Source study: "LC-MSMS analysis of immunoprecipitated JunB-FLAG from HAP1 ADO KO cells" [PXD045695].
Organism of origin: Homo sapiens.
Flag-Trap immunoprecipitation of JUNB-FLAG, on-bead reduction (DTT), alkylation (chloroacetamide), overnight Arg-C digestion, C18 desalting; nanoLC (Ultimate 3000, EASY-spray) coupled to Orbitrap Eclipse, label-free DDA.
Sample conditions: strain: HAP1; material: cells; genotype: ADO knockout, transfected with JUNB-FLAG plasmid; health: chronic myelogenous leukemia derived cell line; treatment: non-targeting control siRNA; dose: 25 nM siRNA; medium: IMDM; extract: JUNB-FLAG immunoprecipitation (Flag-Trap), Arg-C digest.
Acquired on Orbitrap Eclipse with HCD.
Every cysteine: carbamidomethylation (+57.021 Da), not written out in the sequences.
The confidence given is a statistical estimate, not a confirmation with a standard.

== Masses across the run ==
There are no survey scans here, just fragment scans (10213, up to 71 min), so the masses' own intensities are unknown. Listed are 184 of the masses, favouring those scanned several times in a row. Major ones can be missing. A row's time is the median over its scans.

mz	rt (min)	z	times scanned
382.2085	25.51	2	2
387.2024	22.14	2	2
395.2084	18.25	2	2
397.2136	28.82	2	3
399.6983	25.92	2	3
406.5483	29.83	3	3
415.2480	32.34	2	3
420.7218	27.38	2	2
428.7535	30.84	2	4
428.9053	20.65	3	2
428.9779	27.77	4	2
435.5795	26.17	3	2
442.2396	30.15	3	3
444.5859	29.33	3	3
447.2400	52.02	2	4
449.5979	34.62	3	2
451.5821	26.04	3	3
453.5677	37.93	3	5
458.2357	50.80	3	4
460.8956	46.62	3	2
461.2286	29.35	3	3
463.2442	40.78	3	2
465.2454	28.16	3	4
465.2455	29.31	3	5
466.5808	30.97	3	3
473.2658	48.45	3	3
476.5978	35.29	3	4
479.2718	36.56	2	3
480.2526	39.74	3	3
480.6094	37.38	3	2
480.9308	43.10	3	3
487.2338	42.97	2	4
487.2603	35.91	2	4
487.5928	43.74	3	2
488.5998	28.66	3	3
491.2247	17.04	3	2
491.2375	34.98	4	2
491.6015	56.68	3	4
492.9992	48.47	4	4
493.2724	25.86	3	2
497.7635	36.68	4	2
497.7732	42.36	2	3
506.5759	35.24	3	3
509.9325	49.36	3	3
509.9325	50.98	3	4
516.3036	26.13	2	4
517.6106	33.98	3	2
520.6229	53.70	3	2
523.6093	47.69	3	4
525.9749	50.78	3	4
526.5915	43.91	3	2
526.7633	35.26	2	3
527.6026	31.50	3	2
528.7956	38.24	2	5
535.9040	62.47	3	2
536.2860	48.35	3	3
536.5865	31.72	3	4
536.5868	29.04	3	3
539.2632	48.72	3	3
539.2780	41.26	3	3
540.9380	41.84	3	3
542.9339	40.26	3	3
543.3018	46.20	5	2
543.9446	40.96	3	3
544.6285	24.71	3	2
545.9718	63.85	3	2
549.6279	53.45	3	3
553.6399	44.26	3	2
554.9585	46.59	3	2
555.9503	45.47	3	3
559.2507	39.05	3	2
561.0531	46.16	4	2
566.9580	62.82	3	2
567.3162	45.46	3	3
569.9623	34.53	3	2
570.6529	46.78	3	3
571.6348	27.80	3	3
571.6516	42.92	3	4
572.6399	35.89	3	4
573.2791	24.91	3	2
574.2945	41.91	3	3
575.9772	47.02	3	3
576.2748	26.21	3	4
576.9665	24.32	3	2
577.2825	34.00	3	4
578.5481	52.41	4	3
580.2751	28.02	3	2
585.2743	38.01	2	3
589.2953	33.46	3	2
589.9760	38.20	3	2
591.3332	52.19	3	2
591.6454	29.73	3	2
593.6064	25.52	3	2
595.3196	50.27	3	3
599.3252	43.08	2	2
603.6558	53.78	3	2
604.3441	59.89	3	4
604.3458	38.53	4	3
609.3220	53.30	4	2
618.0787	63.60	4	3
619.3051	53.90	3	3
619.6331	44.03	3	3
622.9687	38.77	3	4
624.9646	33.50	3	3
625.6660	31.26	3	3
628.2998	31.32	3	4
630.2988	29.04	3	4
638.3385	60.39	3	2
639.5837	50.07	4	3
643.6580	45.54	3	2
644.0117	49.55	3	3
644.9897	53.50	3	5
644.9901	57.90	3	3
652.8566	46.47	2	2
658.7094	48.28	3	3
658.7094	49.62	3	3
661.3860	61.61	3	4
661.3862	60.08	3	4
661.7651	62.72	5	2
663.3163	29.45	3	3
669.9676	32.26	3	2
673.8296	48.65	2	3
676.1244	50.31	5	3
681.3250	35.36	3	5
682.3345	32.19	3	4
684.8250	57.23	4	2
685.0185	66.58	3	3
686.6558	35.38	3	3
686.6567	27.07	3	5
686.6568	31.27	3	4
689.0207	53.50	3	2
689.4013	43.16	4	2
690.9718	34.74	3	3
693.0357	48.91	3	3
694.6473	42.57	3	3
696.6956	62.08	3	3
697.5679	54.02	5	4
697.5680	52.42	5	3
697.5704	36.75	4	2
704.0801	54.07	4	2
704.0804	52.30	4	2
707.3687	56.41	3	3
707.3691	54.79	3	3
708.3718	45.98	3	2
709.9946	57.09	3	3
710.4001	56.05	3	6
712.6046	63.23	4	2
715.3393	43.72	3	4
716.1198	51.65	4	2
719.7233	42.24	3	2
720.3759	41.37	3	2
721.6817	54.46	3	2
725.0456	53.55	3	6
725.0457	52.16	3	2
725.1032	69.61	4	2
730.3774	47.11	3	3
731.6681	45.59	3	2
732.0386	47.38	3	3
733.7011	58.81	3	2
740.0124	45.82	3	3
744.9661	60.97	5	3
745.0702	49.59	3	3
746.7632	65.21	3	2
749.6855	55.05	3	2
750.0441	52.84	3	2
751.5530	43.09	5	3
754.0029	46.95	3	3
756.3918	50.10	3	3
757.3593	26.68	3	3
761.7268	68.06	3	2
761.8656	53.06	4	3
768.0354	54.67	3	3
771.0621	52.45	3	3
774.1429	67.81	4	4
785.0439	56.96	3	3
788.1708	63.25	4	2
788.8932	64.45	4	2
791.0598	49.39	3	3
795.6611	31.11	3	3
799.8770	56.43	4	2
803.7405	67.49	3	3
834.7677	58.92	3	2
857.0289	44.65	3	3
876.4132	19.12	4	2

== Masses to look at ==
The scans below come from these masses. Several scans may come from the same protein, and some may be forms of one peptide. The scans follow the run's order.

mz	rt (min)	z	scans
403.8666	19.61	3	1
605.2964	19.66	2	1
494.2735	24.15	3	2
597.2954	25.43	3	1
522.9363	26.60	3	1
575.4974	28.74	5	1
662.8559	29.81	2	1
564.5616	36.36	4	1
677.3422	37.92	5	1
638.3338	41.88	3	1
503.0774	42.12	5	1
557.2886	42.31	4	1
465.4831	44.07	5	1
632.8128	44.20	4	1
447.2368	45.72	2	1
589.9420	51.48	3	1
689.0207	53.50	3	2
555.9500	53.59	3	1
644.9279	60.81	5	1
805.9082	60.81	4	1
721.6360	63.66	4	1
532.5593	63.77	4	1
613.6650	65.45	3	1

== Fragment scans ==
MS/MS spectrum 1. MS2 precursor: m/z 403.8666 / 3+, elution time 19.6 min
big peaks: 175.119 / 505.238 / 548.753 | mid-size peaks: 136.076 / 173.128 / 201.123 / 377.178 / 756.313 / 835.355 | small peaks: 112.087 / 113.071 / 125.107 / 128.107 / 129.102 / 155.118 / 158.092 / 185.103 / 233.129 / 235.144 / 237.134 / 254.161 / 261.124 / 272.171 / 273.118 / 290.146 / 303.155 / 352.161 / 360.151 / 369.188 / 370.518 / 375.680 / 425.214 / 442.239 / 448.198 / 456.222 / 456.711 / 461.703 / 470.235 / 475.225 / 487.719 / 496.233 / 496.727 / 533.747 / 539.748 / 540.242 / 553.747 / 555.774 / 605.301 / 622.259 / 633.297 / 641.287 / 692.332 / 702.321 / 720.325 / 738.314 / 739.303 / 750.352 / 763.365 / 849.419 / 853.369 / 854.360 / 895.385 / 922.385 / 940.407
Putative peptide: LSPRDTYSDR
P(correct): 0.99
Protein: CTP synthase 1 (CTPS1, P17812)
Identified fragments:
505.238  y8²⁺
548.753  y9²⁺
175.119  y1
173.128  a2
756.313  y6
377.178  y3
201.123  b2
136.076  immonium Y
496.727  y8-NH3²⁺
540.242  y4
641.287  y5
470.235  int PRDT
496.233  y8-H2O²⁺
895.385  y7-NH3
254.161  int PR
456.711  y7²⁺
448.198  y7-NH3²⁺
158.092  y1-NH3
539.748  y9-H2O²⁺
273.118  y2-NH3
720.325  int PRDTYS
369.188  int PRD
360.151  y3-NH3
290.146  y2
112.087  immonium R-NH3
456.222  int SPRD
633.297  int PRDTY

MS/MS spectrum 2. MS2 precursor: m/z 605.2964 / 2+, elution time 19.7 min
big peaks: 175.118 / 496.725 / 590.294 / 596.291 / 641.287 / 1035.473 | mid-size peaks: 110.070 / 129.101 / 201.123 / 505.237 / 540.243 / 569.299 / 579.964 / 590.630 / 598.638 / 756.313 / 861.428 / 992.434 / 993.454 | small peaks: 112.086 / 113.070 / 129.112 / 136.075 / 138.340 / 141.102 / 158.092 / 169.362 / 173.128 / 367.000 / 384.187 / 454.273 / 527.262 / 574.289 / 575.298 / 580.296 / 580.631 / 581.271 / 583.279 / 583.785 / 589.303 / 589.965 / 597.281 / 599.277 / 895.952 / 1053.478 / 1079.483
Same neutral mass as scan 1, at another charge and at about the same time. Recurring here: scan 1's b2, y1, y4, y5, y6 and y8²⁺.
Putative peptide: LSPRDTYSDR
P(correct): 0.99
Protein: CTP synthase 1 (CTPS1, P17812)
Identified fragments:
596.291  prec-H2O²⁺
1035.473  b9
175.118  y1
496.725  y8-NH3²⁺
641.287  y5
992.434  y8-NH3
505.237  y8²⁺
569.299  b5
756.313  y6
201.123  b2
540.243  y4
173.128  a2
454.273  b4
158.092  y1-NH3
136.075  immonium Y
129.112  immonium R
112.086  immonium R-NH3

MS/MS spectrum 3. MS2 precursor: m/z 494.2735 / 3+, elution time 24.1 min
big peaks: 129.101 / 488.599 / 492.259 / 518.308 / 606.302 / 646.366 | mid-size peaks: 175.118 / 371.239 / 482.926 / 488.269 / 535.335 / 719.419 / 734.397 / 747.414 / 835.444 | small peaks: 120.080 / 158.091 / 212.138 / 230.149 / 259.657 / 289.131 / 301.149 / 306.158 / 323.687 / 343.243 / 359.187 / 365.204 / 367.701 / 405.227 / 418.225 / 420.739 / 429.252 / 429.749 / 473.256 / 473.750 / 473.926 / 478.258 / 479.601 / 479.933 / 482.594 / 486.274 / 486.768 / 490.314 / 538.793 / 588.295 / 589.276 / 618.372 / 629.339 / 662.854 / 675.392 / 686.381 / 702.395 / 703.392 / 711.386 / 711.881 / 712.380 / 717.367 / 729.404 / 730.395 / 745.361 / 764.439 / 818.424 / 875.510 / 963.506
Putative peptide: RTLFQTKNSVMR
P(correct): 0.99
Protein: CTP synthase 1 (CTPS1, P17812)
Identified fragments:
606.302  y5
646.366  b5
518.308  b4
492.259  y4
488.599  prec-NH3³⁺
747.414  b6
835.444  y7
734.397  y6
371.239  b3
488.269  prec-H2O³⁺
719.419  a6
175.118  y1
120.080  immonium F
589.276  y5-NH3
618.372  a5
230.149  int TK
486.768  b8-NH3²⁺
367.701  y6²⁺
490.314  a4
729.404  b6-H2O
405.227  y3
306.158  y2
875.510  b7
289.131  y2-NH3
418.225  y7²⁺
963.506  y8
486.274  b8-H2O²⁺
818.424  y7-NH3
717.367  y6-NH3
588.295  y5-H2O
629.339  b5-NH3
158.091  y1-NH3
343.243  a3
359.187  y6-NH3²⁺
212.138  int TK-H2O
429.252  b7-H2O²⁺
301.149  int NSV
365.204  b6-H2O²⁺
259.657  b4²⁺
662.854  y11²⁺
538.793  b9²⁺
323.687  b5²⁺

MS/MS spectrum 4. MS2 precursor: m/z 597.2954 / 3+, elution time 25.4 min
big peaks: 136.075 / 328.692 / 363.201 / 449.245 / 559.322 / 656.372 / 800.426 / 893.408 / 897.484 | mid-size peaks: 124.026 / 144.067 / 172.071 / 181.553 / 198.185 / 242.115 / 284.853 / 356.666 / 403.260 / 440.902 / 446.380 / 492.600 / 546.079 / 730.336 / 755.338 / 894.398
Putative peptide: SPKSQDSYPGSPSLSPR
P(correct): 0.90
Protein: Ran-binding protein 10 (RANBP10, Q6VN20)
Identified fragments:
897.484  y9
656.372  y6
800.426  y8
449.245  y9²⁺
893.408  b8
136.075  immonium Y
328.692  y6²⁺
363.201  y7-H2O²⁺
559.322  y5
242.115  int PGS
730.336  b7
356.666  b7-H2O²⁺

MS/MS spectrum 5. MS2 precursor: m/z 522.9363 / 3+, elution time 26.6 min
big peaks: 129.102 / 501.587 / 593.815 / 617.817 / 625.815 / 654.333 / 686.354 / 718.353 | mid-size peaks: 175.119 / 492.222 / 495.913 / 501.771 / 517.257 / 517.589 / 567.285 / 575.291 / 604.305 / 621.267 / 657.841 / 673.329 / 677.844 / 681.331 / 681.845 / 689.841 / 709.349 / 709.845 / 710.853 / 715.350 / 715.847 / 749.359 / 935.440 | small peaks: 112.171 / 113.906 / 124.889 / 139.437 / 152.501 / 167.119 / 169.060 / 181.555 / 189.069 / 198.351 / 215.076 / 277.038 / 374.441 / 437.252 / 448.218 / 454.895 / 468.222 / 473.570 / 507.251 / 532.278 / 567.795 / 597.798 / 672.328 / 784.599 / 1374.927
Putative peptide: KMLMKWKEMADR
P(correct): 0.99
Protein: CTP synthase 1 (CTPS1, P17812)
Identified fragments:
654.333  y10²⁺
710.853  y11-H2O²⁺
517.589  prec-NH3³⁺ 13C
621.267  y5
517.257  prec-NH3³⁺
175.119  y1
935.440  y7
749.359  y6
492.222  y4
532.278  y8²⁺
597.798  y9²⁺
468.222  y7²⁺

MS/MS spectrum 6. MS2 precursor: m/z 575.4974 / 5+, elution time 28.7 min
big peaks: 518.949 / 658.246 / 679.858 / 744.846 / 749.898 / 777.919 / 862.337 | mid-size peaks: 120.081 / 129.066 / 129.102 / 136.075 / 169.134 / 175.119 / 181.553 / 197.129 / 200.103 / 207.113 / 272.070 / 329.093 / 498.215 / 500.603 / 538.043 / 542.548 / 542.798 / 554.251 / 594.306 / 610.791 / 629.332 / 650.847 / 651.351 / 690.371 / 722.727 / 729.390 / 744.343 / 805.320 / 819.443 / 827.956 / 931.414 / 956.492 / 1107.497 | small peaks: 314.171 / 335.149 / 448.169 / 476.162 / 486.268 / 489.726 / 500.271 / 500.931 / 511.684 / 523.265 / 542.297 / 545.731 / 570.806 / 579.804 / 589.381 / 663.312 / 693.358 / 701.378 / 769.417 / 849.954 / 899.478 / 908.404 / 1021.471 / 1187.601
Putative peptide: AQSKGCFQAEIVPVTTTVHDDKGTKR
P(correct): 0.90
Protein: 3-ketoacyl-CoA thiolase, peroxisomal (ACAA1, P09110)
Identified fragments:
777.919  y14²⁺
679.858  y12²⁺
518.949  y14³⁺
729.390  y13²⁺
554.251  b10²⁺
120.081  immonium F
175.119  y1
819.443  y7
610.791  b11²⁺
629.332  y11²⁺
197.129  y5³⁺
1107.497  b10
956.492  y8
200.103  b2
314.171  int AEI
769.417  y14-NH3²⁺
489.726  b9²⁺
500.271  int PVTTT
545.731  b10-NH3²⁺
589.381  y5

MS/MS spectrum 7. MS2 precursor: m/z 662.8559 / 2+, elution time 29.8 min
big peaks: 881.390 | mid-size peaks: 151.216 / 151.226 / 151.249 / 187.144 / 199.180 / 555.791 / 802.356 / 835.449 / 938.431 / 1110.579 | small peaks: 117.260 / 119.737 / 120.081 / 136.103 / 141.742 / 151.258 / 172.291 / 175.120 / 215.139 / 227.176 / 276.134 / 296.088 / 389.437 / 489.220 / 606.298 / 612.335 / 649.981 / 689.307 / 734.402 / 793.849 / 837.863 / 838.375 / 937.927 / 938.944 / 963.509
Against scan 3, this peptide measures about 156.10 Da lighter. Shared peaks include that scan's y1, y6, y7 and y8. Moved by the same mass: scan 3's b3 to 215.139 (b2 here).
Putative peptide: TLFQTKNSVMR
P(correct): 0.99
Protein: CTP synthase 1 (CTPS1, P17812)
Identified fragments:
555.791  y9²⁺
835.449  y7
1110.579  y9
187.144  a2
215.139  b2
963.509  y8
175.120  y1
612.335  y10²⁺
734.402  y6
120.081  immonium F

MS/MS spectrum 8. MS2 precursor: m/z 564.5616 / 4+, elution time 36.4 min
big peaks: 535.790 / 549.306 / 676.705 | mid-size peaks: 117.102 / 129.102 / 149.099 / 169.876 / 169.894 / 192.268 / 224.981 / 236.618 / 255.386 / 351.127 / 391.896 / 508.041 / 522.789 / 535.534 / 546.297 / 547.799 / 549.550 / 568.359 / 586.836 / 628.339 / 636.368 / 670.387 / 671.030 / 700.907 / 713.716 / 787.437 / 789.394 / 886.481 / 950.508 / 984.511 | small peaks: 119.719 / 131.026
Putative peptide: VQKEEELQVKEKLQEELR
P(correct): 0.90
Protein: Butyrophilin subfamily 2 member A1 (BTN2A1, Q7KYR7)
Identified fragments:
676.705  y16³⁺
787.437  y6
586.836  y9²⁺
984.511  b8
950.508  y15²⁺
636.368  y10²⁺
546.297  y4
522.789  y8²⁺

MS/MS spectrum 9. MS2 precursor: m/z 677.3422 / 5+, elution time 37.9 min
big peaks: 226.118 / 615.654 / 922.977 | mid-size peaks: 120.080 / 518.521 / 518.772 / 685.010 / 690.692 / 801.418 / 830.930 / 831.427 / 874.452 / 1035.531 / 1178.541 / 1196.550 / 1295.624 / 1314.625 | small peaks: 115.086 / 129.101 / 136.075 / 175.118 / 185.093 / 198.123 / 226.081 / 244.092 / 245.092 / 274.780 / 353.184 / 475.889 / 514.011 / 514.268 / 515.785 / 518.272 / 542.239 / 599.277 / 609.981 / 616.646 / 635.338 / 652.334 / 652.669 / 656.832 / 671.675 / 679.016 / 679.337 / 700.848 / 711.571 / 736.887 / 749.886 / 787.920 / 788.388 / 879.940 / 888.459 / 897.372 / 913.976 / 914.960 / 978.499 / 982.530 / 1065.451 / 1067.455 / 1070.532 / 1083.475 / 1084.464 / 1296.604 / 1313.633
Putative peptide: ENFCNIHVSLVPQPSSTGEQKTKPTQNSVR
P(correct): 0.90
Protein: CTP synthase 1 (CTPS1, P17812)
Identified fragments:
922.977  y17²⁺
615.654  y17³⁺
226.118  int PQ
874.452  y16²⁺
690.692  y19³⁺
831.427  y15²⁺ 13C
801.418  y7
1295.624  b11-H2O
830.930  y15²⁺
1196.550  b10-H2O
1035.531  y19²⁺
120.080  immonium F
244.092  b2
1084.464  b9-NH3
198.123  int PQ-CO
1313.633  b11
175.118  y1
226.081  b2-H2O
1296.604  b11-NH3
1083.475  b9-H2O
913.976  y17-H2O²⁺
736.887  y13²⁺
897.372  b7-H2O
978.499  y18-NH3²⁺
635.338  y11-NH3²⁺
515.785  y9²⁺
542.239  b9-H2O²⁺
599.277  b10-NH3²⁺
185.093  int PS

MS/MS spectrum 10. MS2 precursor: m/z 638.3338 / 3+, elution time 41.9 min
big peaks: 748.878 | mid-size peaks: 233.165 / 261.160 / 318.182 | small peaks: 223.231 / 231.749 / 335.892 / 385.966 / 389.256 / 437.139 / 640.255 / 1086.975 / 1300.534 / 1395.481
Putative peptide: LFGVPGGPAENENGALKSR
P(correct): 0.60
Protein: AP-4 complex accessory subunit RUSC1 (RUSC1, Q9BVN2), if the peptide is right
Identified fragments:
748.878  y15²⁺
318.182  b3
233.165  a2
261.160  b2

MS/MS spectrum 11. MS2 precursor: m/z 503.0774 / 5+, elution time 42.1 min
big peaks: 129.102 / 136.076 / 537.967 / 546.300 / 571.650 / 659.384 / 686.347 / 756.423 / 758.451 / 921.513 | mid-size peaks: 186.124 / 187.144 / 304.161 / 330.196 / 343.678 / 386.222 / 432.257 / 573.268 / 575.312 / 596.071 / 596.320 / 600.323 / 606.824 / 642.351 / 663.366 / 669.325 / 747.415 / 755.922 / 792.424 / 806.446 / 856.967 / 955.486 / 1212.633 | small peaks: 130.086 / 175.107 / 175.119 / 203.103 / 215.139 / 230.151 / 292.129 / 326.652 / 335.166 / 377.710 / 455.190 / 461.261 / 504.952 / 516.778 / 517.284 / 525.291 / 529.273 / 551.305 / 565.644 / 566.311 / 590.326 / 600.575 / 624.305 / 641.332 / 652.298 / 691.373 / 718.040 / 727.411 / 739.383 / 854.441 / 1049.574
Putative peptide: LTKDNNLTTGKIYQYVINKER
P(correct): 0.99
Protein: CTP synthase 1 (CTPS1, P17812)
Identified fragments:
659.384  y5
546.300  y4
686.347  b6
136.076  immonium Y
571.650  y14³⁺
758.451  y6
921.513  y7
756.423  y12²⁺ 13C
537.967  y13³⁺
755.922  y12²⁺
663.366  y10²⁺
806.446  y13²⁺
606.824  y9²⁺
669.325  b6-NH3
856.967  y14²⁺
432.257  y3
186.124  int GK
642.351  y5-NH3
747.415  y12-NH3²⁺
1212.633  y9
343.678  b6²⁺
187.144  a2
304.161  y2
330.196  y5²⁺
455.190  int YQY
175.119  y1
727.411  y11²⁺
461.261  y7²⁺
215.139  b2
1049.574  y8
203.103  int TT
529.273  y4-NH3
292.129  int YQ
517.284  y8-NH3²⁺ 13C
516.778  y8-NH3²⁺
335.166  b6-NH3²⁺
525.291  y8²⁺
175.107  int TT-CO
230.151  int TK

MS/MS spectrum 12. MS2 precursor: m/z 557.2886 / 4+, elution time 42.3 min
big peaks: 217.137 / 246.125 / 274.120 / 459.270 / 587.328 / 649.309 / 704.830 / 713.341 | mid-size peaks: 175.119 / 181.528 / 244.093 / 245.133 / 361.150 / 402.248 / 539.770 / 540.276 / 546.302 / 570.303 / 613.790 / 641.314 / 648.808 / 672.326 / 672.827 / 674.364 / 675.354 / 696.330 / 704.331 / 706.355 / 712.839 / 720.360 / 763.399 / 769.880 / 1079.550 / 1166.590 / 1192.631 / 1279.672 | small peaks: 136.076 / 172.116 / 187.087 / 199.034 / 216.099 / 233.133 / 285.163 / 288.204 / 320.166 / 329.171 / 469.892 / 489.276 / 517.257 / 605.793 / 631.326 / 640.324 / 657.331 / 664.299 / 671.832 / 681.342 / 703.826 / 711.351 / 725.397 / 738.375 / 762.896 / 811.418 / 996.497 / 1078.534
Putative peptide: SWSPKDKYNYIGLSQGNLR
P(correct): 0.99
Protein: Ran-binding protein 10 (RANBP10, Q6VN20)
Identified fragments:
459.270  y4
587.328  y5
274.120  b2
246.125  a2
570.303  y5-NH3
674.364  y6
720.360  b12²⁺
402.248  y3
175.119  y1
763.399  y13²⁺
361.150  b3
657.331  y6-NH3
288.204  y2
329.171  y6-NH3²⁺
136.076  immonium Y
711.351  b12-H2O²⁺
811.418  b7-H2O

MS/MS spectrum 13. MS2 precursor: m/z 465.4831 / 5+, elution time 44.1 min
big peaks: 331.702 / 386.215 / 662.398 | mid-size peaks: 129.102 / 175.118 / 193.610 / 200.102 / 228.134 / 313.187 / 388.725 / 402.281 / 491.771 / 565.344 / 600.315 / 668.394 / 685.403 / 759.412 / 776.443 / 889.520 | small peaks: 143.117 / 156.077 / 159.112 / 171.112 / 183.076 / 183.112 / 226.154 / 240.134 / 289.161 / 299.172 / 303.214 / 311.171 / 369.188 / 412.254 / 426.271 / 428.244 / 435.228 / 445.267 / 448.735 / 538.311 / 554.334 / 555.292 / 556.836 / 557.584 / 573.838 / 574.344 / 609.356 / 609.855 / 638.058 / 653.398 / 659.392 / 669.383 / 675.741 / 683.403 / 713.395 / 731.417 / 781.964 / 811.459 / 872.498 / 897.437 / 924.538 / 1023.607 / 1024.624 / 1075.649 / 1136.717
Putative peptide: VAQILKEPKVAASVLNPYVKR
P(correct): 0.99
Protein: ATP synthase peripheral stalk subunit OSCP, mitochondrial (ATP5PO, P48047)
Identified fragments:
662.398  y5
331.702  y5²⁺
776.443  y6
200.102  int AQ
175.118  y1
402.281  y3
565.344  y4
889.520  y7
668.394  b13²⁺
313.187  int AQI
759.412  y6-NH3
228.134  int LN
388.725  y6²⁺
299.172  b3
143.117  a2
609.855  y11²⁺ 13C
609.356  y11²⁺
171.112  b2
445.267  y7²⁺
659.392  b13-H2O²⁺
872.498  y7-NH3
538.311  y9²⁺
426.271  int AQIL
412.254  b4
638.058  y17³⁺
675.741  y18³⁺
226.154  int PK
573.838  y10²⁺
303.214  y2

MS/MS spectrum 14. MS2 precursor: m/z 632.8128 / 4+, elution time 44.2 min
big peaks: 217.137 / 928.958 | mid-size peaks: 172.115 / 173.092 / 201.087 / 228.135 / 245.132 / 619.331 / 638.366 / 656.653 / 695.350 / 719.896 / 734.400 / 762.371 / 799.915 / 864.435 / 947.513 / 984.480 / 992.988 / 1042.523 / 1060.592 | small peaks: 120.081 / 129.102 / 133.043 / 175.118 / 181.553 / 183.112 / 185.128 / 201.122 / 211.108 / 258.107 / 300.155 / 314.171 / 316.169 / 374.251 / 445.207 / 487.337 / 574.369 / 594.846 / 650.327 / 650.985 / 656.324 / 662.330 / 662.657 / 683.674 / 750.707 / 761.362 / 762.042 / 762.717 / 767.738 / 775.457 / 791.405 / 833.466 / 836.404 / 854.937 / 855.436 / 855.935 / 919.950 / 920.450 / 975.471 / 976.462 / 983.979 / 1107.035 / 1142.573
Putative peptide: MIAEVQEECYSKLNVCSIAKR
P(correct): 0.99
Protein: Stanniocalcin-1 (STC1, P52823)
Identified fragments:
217.137  a2
928.958  y15²⁺
201.087  int AE
992.988  y16²⁺
864.435  y14²⁺
245.132  b2
984.480  y16-NH3²⁺
799.915  y13²⁺
734.400  y6
1042.523  y17²⁺
947.513  y8
173.092  int AE-CO
1060.592  y9
228.135  int VQ
762.371  y19³⁺ 13C
719.896  y12²⁺
638.366  y11²⁺
695.350  y17³⁺
574.369  y5
175.118  y1
300.155  int AEV
920.450  y15-NH3²⁺
855.935  y14-NH3²⁺
833.466  y7
762.042  y19³⁺
316.169  b3
983.979  y16-H2O²⁺
662.330  y16³⁺
855.436  y14-H2O²⁺
445.207  b4
201.122  int SI
919.950  y15-H2O²⁺
185.128  int IA
1107.035  y18²⁺
1142.573  y19²⁺
258.107  int QE
594.846  y10²⁺
314.171  int IAE
374.251  y3
791.405  y13-NH3²⁺
183.112  int SI-H2O
133.043  immonium C(cam)
487.337  y4

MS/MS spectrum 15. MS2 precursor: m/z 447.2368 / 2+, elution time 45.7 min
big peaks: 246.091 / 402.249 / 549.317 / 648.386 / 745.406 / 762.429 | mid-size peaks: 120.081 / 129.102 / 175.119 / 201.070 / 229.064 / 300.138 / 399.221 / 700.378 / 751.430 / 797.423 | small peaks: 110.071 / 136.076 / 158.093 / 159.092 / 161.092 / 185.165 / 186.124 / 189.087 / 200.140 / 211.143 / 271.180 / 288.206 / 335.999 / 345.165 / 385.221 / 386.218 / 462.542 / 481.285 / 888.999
Putative peptide: MNVFNIR
P(correct): 0.99
Protein: Pseudouridylate synthase PUS7L (PUS7L, Q9H0K6)
Identified fragments:
549.317  y4
762.429  y6
648.386  y5
246.091  b2
402.249  y3
745.406  y6-NH3
175.119  y1
120.081  immonium F
229.064  b2-NH3
385.221  y3-NH3
345.165  b3
271.180  y2-NH3
288.206  y2
158.093  y1-NH3

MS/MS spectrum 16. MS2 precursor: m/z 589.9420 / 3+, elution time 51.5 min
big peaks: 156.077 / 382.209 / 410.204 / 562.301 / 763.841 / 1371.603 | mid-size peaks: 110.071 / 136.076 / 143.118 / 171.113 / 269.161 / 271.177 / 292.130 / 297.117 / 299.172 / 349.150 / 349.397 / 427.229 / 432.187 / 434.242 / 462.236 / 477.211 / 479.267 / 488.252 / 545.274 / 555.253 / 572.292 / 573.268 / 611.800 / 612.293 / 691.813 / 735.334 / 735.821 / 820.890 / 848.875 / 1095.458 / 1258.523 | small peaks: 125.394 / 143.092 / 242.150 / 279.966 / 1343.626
Putative peptide: AGLGSCSFARVDDYLH
P(correct): 0.90
Protein: Ran-binding protein 10 (RANBP10, Q6VN20)
Identified fragments:
763.841  y13²⁺
156.077  y1
271.177  a4
299.172  b4
110.071  immonium H
735.334  y12²⁺
136.076  immonium Y
611.800  y10²⁺
691.813  y11²⁺
269.161  y2
242.150  b3

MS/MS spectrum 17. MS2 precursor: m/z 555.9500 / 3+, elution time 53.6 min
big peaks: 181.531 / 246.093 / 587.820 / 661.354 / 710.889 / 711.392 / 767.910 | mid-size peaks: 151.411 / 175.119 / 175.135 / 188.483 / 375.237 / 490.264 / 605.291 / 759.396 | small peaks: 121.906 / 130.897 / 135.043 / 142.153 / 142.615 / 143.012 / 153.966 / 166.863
Putative peptide: MNVFNIRSVDDSLR
P(correct): 0.99
Protein: Pseudouridylate synthase PUS7L (PUS7L, Q9H0K6)
Identified fragments:
767.910  y13²⁺
711.392  y12²⁺ 13C
710.889  y12²⁺
661.354  y11²⁺
587.820  y10²⁺
246.093  b2
490.264  y4
375.237  y3
759.396  y13-NH3²⁺
605.291  y5
175.119  y1

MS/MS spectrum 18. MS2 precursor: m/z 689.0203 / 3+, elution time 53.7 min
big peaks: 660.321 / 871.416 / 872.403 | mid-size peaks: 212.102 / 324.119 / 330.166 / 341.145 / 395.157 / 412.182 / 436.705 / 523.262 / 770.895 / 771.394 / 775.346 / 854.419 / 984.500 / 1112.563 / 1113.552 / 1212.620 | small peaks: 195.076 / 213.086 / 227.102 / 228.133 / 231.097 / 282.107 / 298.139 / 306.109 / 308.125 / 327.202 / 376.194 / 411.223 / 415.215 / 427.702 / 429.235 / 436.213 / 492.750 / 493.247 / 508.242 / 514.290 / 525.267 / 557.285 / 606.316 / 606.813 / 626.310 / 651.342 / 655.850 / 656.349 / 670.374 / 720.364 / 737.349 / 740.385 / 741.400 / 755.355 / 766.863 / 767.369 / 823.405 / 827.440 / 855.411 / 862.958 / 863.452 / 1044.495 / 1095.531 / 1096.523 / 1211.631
Putative peptide: NPEAITEVVQLPNHFSNR
P(correct): 0.99
Protein: Stanniocalcin-1 (STC1, P52823)
Identified fragments:
871.416  y7
660.321  y5
412.182  b4
854.419  b8
771.394  y13²⁺ 13C
212.102  b2
770.895  y13²⁺
341.145  b3
984.500  y8
1112.563  y9
395.157  b4-NH3
324.119  b3-NH3
330.166  int TEV
523.262  y4
1211.631  y10
195.076  b2-NH3
427.702  y7-NH3²⁺
231.097  int TE
228.133  int VQ
376.194  y3
436.213  y7²⁺
525.267  b5
298.139  int PEA
827.440  y14²⁺
755.355  b7
737.349  b7-H2O
863.452  y15²⁺ 13C
327.202  int VVQ
656.349  y11²⁺ 13C
720.364  y12²⁺
227.102  int PE
213.086  int TE-H2O
508.242  b5-NH3
606.316  y10²⁺
626.310  b6
862.958  y15²⁺
655.850  y11²⁺
411.223  int PEAI
429.235  int TEVV
492.750  y8²⁺
415.215  int EAIT
1095.531  y9-NH3

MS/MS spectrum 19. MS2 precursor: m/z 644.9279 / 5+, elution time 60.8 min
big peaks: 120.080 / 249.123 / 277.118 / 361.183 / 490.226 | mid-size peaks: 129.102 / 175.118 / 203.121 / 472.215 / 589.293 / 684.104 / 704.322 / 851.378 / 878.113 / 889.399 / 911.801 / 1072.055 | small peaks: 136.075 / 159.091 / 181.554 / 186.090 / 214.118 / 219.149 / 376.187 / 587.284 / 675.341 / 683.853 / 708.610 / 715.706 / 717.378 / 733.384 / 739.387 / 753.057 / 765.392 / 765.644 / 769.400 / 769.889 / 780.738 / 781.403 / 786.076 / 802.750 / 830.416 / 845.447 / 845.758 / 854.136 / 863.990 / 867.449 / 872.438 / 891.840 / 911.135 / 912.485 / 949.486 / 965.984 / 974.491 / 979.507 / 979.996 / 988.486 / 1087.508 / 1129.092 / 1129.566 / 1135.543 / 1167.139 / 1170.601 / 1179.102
Putative peptide: FEVNPVWKKCLEEQGLKFVGQDVEGER
P(correct): 0.99
Protein: CTP synthase 1 (CTPS1, P17812)
Identified fragments:
490.226  b4
361.183  y3
120.080  immonium F
277.118  b2
249.123  a2
704.322  y6
589.293  y5
878.113  b22³⁺
472.215  b4-H2O
889.399  y8
175.118  y1
376.187  b3
872.438  b7
911.135  b23³⁺
979.507  b16²⁺
1135.543  y10
717.378  y13²⁺
988.486  y9
159.091  immonium W
830.416  b13²⁺
214.118  int VN
845.758  y21³⁺
781.403  y14²⁺
587.284  b5

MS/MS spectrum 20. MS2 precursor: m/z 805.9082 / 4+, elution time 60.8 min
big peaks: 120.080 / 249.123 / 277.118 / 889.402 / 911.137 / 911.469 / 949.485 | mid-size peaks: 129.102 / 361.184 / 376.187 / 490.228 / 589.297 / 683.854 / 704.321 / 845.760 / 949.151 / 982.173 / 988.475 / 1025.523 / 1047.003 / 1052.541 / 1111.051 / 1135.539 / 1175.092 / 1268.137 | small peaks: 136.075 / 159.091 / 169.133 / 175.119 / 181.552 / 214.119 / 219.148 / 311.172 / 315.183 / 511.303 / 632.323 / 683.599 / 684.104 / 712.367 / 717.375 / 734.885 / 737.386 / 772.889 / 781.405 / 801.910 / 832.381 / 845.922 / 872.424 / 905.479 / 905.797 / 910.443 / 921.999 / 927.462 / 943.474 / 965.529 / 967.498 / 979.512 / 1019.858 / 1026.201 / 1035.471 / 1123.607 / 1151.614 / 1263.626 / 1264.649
Same neutral mass as scan 19, in a different charge state and at about the same time. Shared peaks include scan 19's y5, y6, y8, y9, y10, y13²⁺, y14²⁺ and y21³⁺.
Putative peptide: FEVNPVWKKCLEEQGLKFVGQDVEGER
P(correct): 0.99
Protein: CTP synthase 1 (CTPS1, P17812)
Identified fragments:
911.469  b23³⁺ 13C
277.118  b2
249.123  a2
889.402  y8
911.137  b23³⁺
949.485  y24³⁺ 13C
120.080  immonium F
982.173  y25³⁺
1135.539  y10
988.475  y9
490.228  b4
949.151  y24³⁺
589.297  y5
1047.003  y18²⁺
376.187  b3
704.321  y6
1111.051  y19²⁺
361.184  y3
1268.137  y21²⁺
845.760  y21³⁺
1175.092  y20²⁺
632.323  y11²⁺
214.119  int VN
832.381  y7
1263.626  y11
159.091  immonium W
175.119  y1
910.443  y16²⁺
311.172  int VNP
845.922  y15²⁺
872.424  b7
717.375  y13²⁺
781.405  y14²⁺
511.303  int PVWK
772.889  y14-NH3²⁺
315.183  int WK

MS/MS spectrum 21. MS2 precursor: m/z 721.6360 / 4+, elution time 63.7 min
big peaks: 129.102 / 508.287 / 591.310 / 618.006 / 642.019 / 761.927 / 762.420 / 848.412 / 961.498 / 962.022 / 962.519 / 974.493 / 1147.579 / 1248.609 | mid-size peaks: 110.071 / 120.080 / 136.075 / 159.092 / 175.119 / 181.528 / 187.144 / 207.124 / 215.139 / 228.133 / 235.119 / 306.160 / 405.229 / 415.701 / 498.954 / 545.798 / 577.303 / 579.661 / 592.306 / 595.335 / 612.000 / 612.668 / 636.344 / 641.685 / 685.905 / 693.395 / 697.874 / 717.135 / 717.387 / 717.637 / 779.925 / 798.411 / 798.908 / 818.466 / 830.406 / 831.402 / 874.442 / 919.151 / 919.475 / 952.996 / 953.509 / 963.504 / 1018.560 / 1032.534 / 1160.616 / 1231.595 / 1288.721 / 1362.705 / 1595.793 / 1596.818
Putative peptide: KGDYLGKTVQVVPHITDAIQEWVMR
P(correct): 0.99
Protein: CTP synthase 1 (CTPS1, P17812)
Identified fragments:
848.412  y6
1248.609  y10
618.006  b17³⁺
962.519  b9
642.019  b18³⁺ 13C
762.420  b7
591.310  y4
761.927  b14²⁺
508.287  b14³⁺
962.022  b18²⁺
1147.579  y9
961.498  y7
798.908  y13²⁺ 13C
798.411  y13²⁺
187.144  int IT-CO
641.685  b18³⁺
693.395  b13²⁺
1032.534  y8
1288.721  b12
136.075  immonium Y
717.637  prec-NH3⁴⁺ 13C
1595.793  y13
1018.560  b19²⁺
175.119  y1
235.119  int PH
953.509  b18-NH3²⁺
159.092  immonium W
415.701  y6-H2O²⁺
110.071  immonium H
717.387  prec-NH3⁴⁺
595.335  b11²⁺
1231.595  y10-NH3
306.160  y2
818.466  b15²⁺
952.996  y16-NH3²⁺
405.229  y3
717.135  prec-H2O⁴⁺
830.406  y6-H2O
207.124  int PH-CO
577.303  b5
579.661  b16³⁺
228.133  int VQ
919.151  y24³⁺
215.139  int IT
545.798  b10²⁺

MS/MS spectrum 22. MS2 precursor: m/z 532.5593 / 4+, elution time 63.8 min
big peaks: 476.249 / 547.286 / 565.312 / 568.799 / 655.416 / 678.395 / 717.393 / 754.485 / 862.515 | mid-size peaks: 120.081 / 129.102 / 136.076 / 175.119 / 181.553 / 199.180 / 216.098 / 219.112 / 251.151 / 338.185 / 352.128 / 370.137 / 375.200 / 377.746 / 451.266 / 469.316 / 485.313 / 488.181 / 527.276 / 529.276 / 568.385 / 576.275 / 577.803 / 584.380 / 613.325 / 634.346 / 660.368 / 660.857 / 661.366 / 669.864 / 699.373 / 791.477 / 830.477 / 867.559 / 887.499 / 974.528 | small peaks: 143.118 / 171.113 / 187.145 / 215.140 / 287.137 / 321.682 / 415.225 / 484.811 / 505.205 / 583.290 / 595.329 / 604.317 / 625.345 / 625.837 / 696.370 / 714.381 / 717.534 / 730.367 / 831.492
Putative peptide: SVKGLVAVITGGASGLGLATAER
P(correct): 0.99
Protein: 3-hydroxyacyl-CoA dehydrogenase type-2 (HSD17B10, Q99714)
Identified fragments:
547.286  y5
717.393  y7
754.485  b8
476.249  y4
655.416  b7
887.499  y9
974.528  y10
375.200  y3
175.119  y1
485.313  b5
584.380  b6
830.477  y8
660.368  y6
377.746  b8²⁺
216.098  int TGG
529.276  y5-H2O
699.373  y7-H2O
484.811  b10²⁺
143.118  int GL-CO
287.137  y2-NH3
187.145  int IT-CO
215.140  int IT
321.682  y6-H2O²⁺
171.113  int GL

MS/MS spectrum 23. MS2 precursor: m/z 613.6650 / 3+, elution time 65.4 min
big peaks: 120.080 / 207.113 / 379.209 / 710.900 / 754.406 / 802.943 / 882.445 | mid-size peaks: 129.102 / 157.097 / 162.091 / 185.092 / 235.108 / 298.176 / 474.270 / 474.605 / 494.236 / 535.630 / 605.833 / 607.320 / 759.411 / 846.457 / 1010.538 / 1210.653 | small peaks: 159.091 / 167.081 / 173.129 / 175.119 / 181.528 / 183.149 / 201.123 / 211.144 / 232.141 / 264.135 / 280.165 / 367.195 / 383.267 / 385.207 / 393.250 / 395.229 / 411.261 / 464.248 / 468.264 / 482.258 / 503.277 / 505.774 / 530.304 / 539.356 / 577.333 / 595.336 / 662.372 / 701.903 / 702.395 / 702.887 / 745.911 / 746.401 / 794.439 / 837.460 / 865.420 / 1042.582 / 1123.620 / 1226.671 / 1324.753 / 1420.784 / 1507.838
Putative peptide: FSPSPLSIKQFLDFGR
P(correct): 0.99
Protein: [Pyruvate dehydrogenase (acetyl-transferring)] kinase isozyme 3, mitochondrial (PDK3, Q15120)
Identified fragments:
710.900  y12²⁺
802.943  y14²⁺
207.113  a2
120.080  immonium F
379.209  y3
882.445  y7
1010.538  y8
185.092  int SP
235.108  b2
605.833  y10²⁺
1210.653  y10
157.097  int SP-CO
494.236  y4
535.630  y14³⁺
607.320  y5
846.457  y15²⁺
298.176  int SPL
183.149  int PL-CO
662.372  y11²⁺
1123.620  y9
395.229  int PSPL
1420.784  y12
211.144  int PL
280.165  int SPL-H2O
505.774  y8²⁺
745.911  y13-NH3²⁺
539.356  int PLSIK
702.395  y12-NH3²⁺
865.420  y7-NH3
411.261  int PLSI
201.123  int LS
175.119  y1
167.081  int SP-H2O
385.207  int SPLS
173.129  int LS-CO
701.903  y12-H2O²⁺
482.258  int PSPLS
503.277  y13³⁺
837.460  y15-H2O²⁺
232.141  y2
1507.838  y13

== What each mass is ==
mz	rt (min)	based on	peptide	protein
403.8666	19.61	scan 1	LSPRDTYSDR	CTPS1
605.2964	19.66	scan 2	LSPRDTYSDR	CTPS1
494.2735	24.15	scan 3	RTLFQTKNSVMR	CTPS1
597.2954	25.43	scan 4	SPKSQDSYPGSPSLSPR	RANBP10
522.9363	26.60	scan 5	KMLMKWKEMADR	CTPS1
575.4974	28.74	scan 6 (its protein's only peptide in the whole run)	AQSKGCFQAEIVPVTTTVHDDKGTKR	ACAA1 (rests on one peptide)
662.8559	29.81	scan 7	TLFQTKNSVMR	CTPS1
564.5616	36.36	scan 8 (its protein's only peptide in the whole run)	VQKEEELQVKEKLQEELR	BTN2A1 (rests on one peptide)
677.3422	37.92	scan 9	ENFCNIHVSLVPQPSSTGEQKTKPTQNSVR	CTPS1
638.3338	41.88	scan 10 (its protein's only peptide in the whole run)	LFGVPGGPAENENGALKSR (uncertain)	RUSC1, if the peptide is right (rests on one peptide)
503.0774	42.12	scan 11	LTKDNNLTTGKIYQYVINKER	CTPS1
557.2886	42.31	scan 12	SWSPKDKYNYIGLSQGNLR	RANBP10
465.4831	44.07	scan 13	VAQILKEPKVAASVLNPYVKR	ATP5PO
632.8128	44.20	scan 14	MIAEVQEECYSKLNVCSIAKR	STC1
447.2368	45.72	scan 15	MNVFNIR	PUS7L
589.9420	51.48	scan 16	AGLGSCSFARVDDYLH	RANBP10
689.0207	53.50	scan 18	NPEAITEVVQLPNHFSNR	STC1
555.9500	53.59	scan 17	MNVFNIRSVDDSLR	PUS7L
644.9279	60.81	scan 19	FEVNPVWKKCLEEQGLKFVGQDVEGER	CTPS1
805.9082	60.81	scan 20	FEVNPVWKKCLEEQGLKFVGQDVEGER	CTPS1
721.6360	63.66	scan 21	KGDYLGKTVQVVPHITDAIQEWVMR	CTPS1
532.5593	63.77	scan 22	SVKGLVAVITGGASGLGLATAER	HSD17B10
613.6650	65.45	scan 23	FSPSPLSIKQFLDFGR	PDK3

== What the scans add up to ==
- Scans 1, 2, 3, 5, 7, 9, 11, 19, 20 and 21: 8 peptides of CTP synthase 1 (CTPS1, P17812). These scans cover residues 82-127, 173-202, 280-291, 454-465, 482-508 and 561-570 of its 591 residues.
- Scans 4, 12 and 16: 3 peptides of Ran-binding protein 10 (RANBP10, Q6VN20). These scans cover residues 56-74, 355-371 and 605-620 of its 620 residues.
- Scans 14 and 18: 2 peptides of Stanniocalcin-1 (STC1, P52823). These scans cover residues 120-158 of its 247 residues.
- Scans 15 and 17: 2 peptides of Pseudouridylate synthase PUS7L (PUS7L, Q9H0K6). These scans cover residues 370-383 of its 701 residues.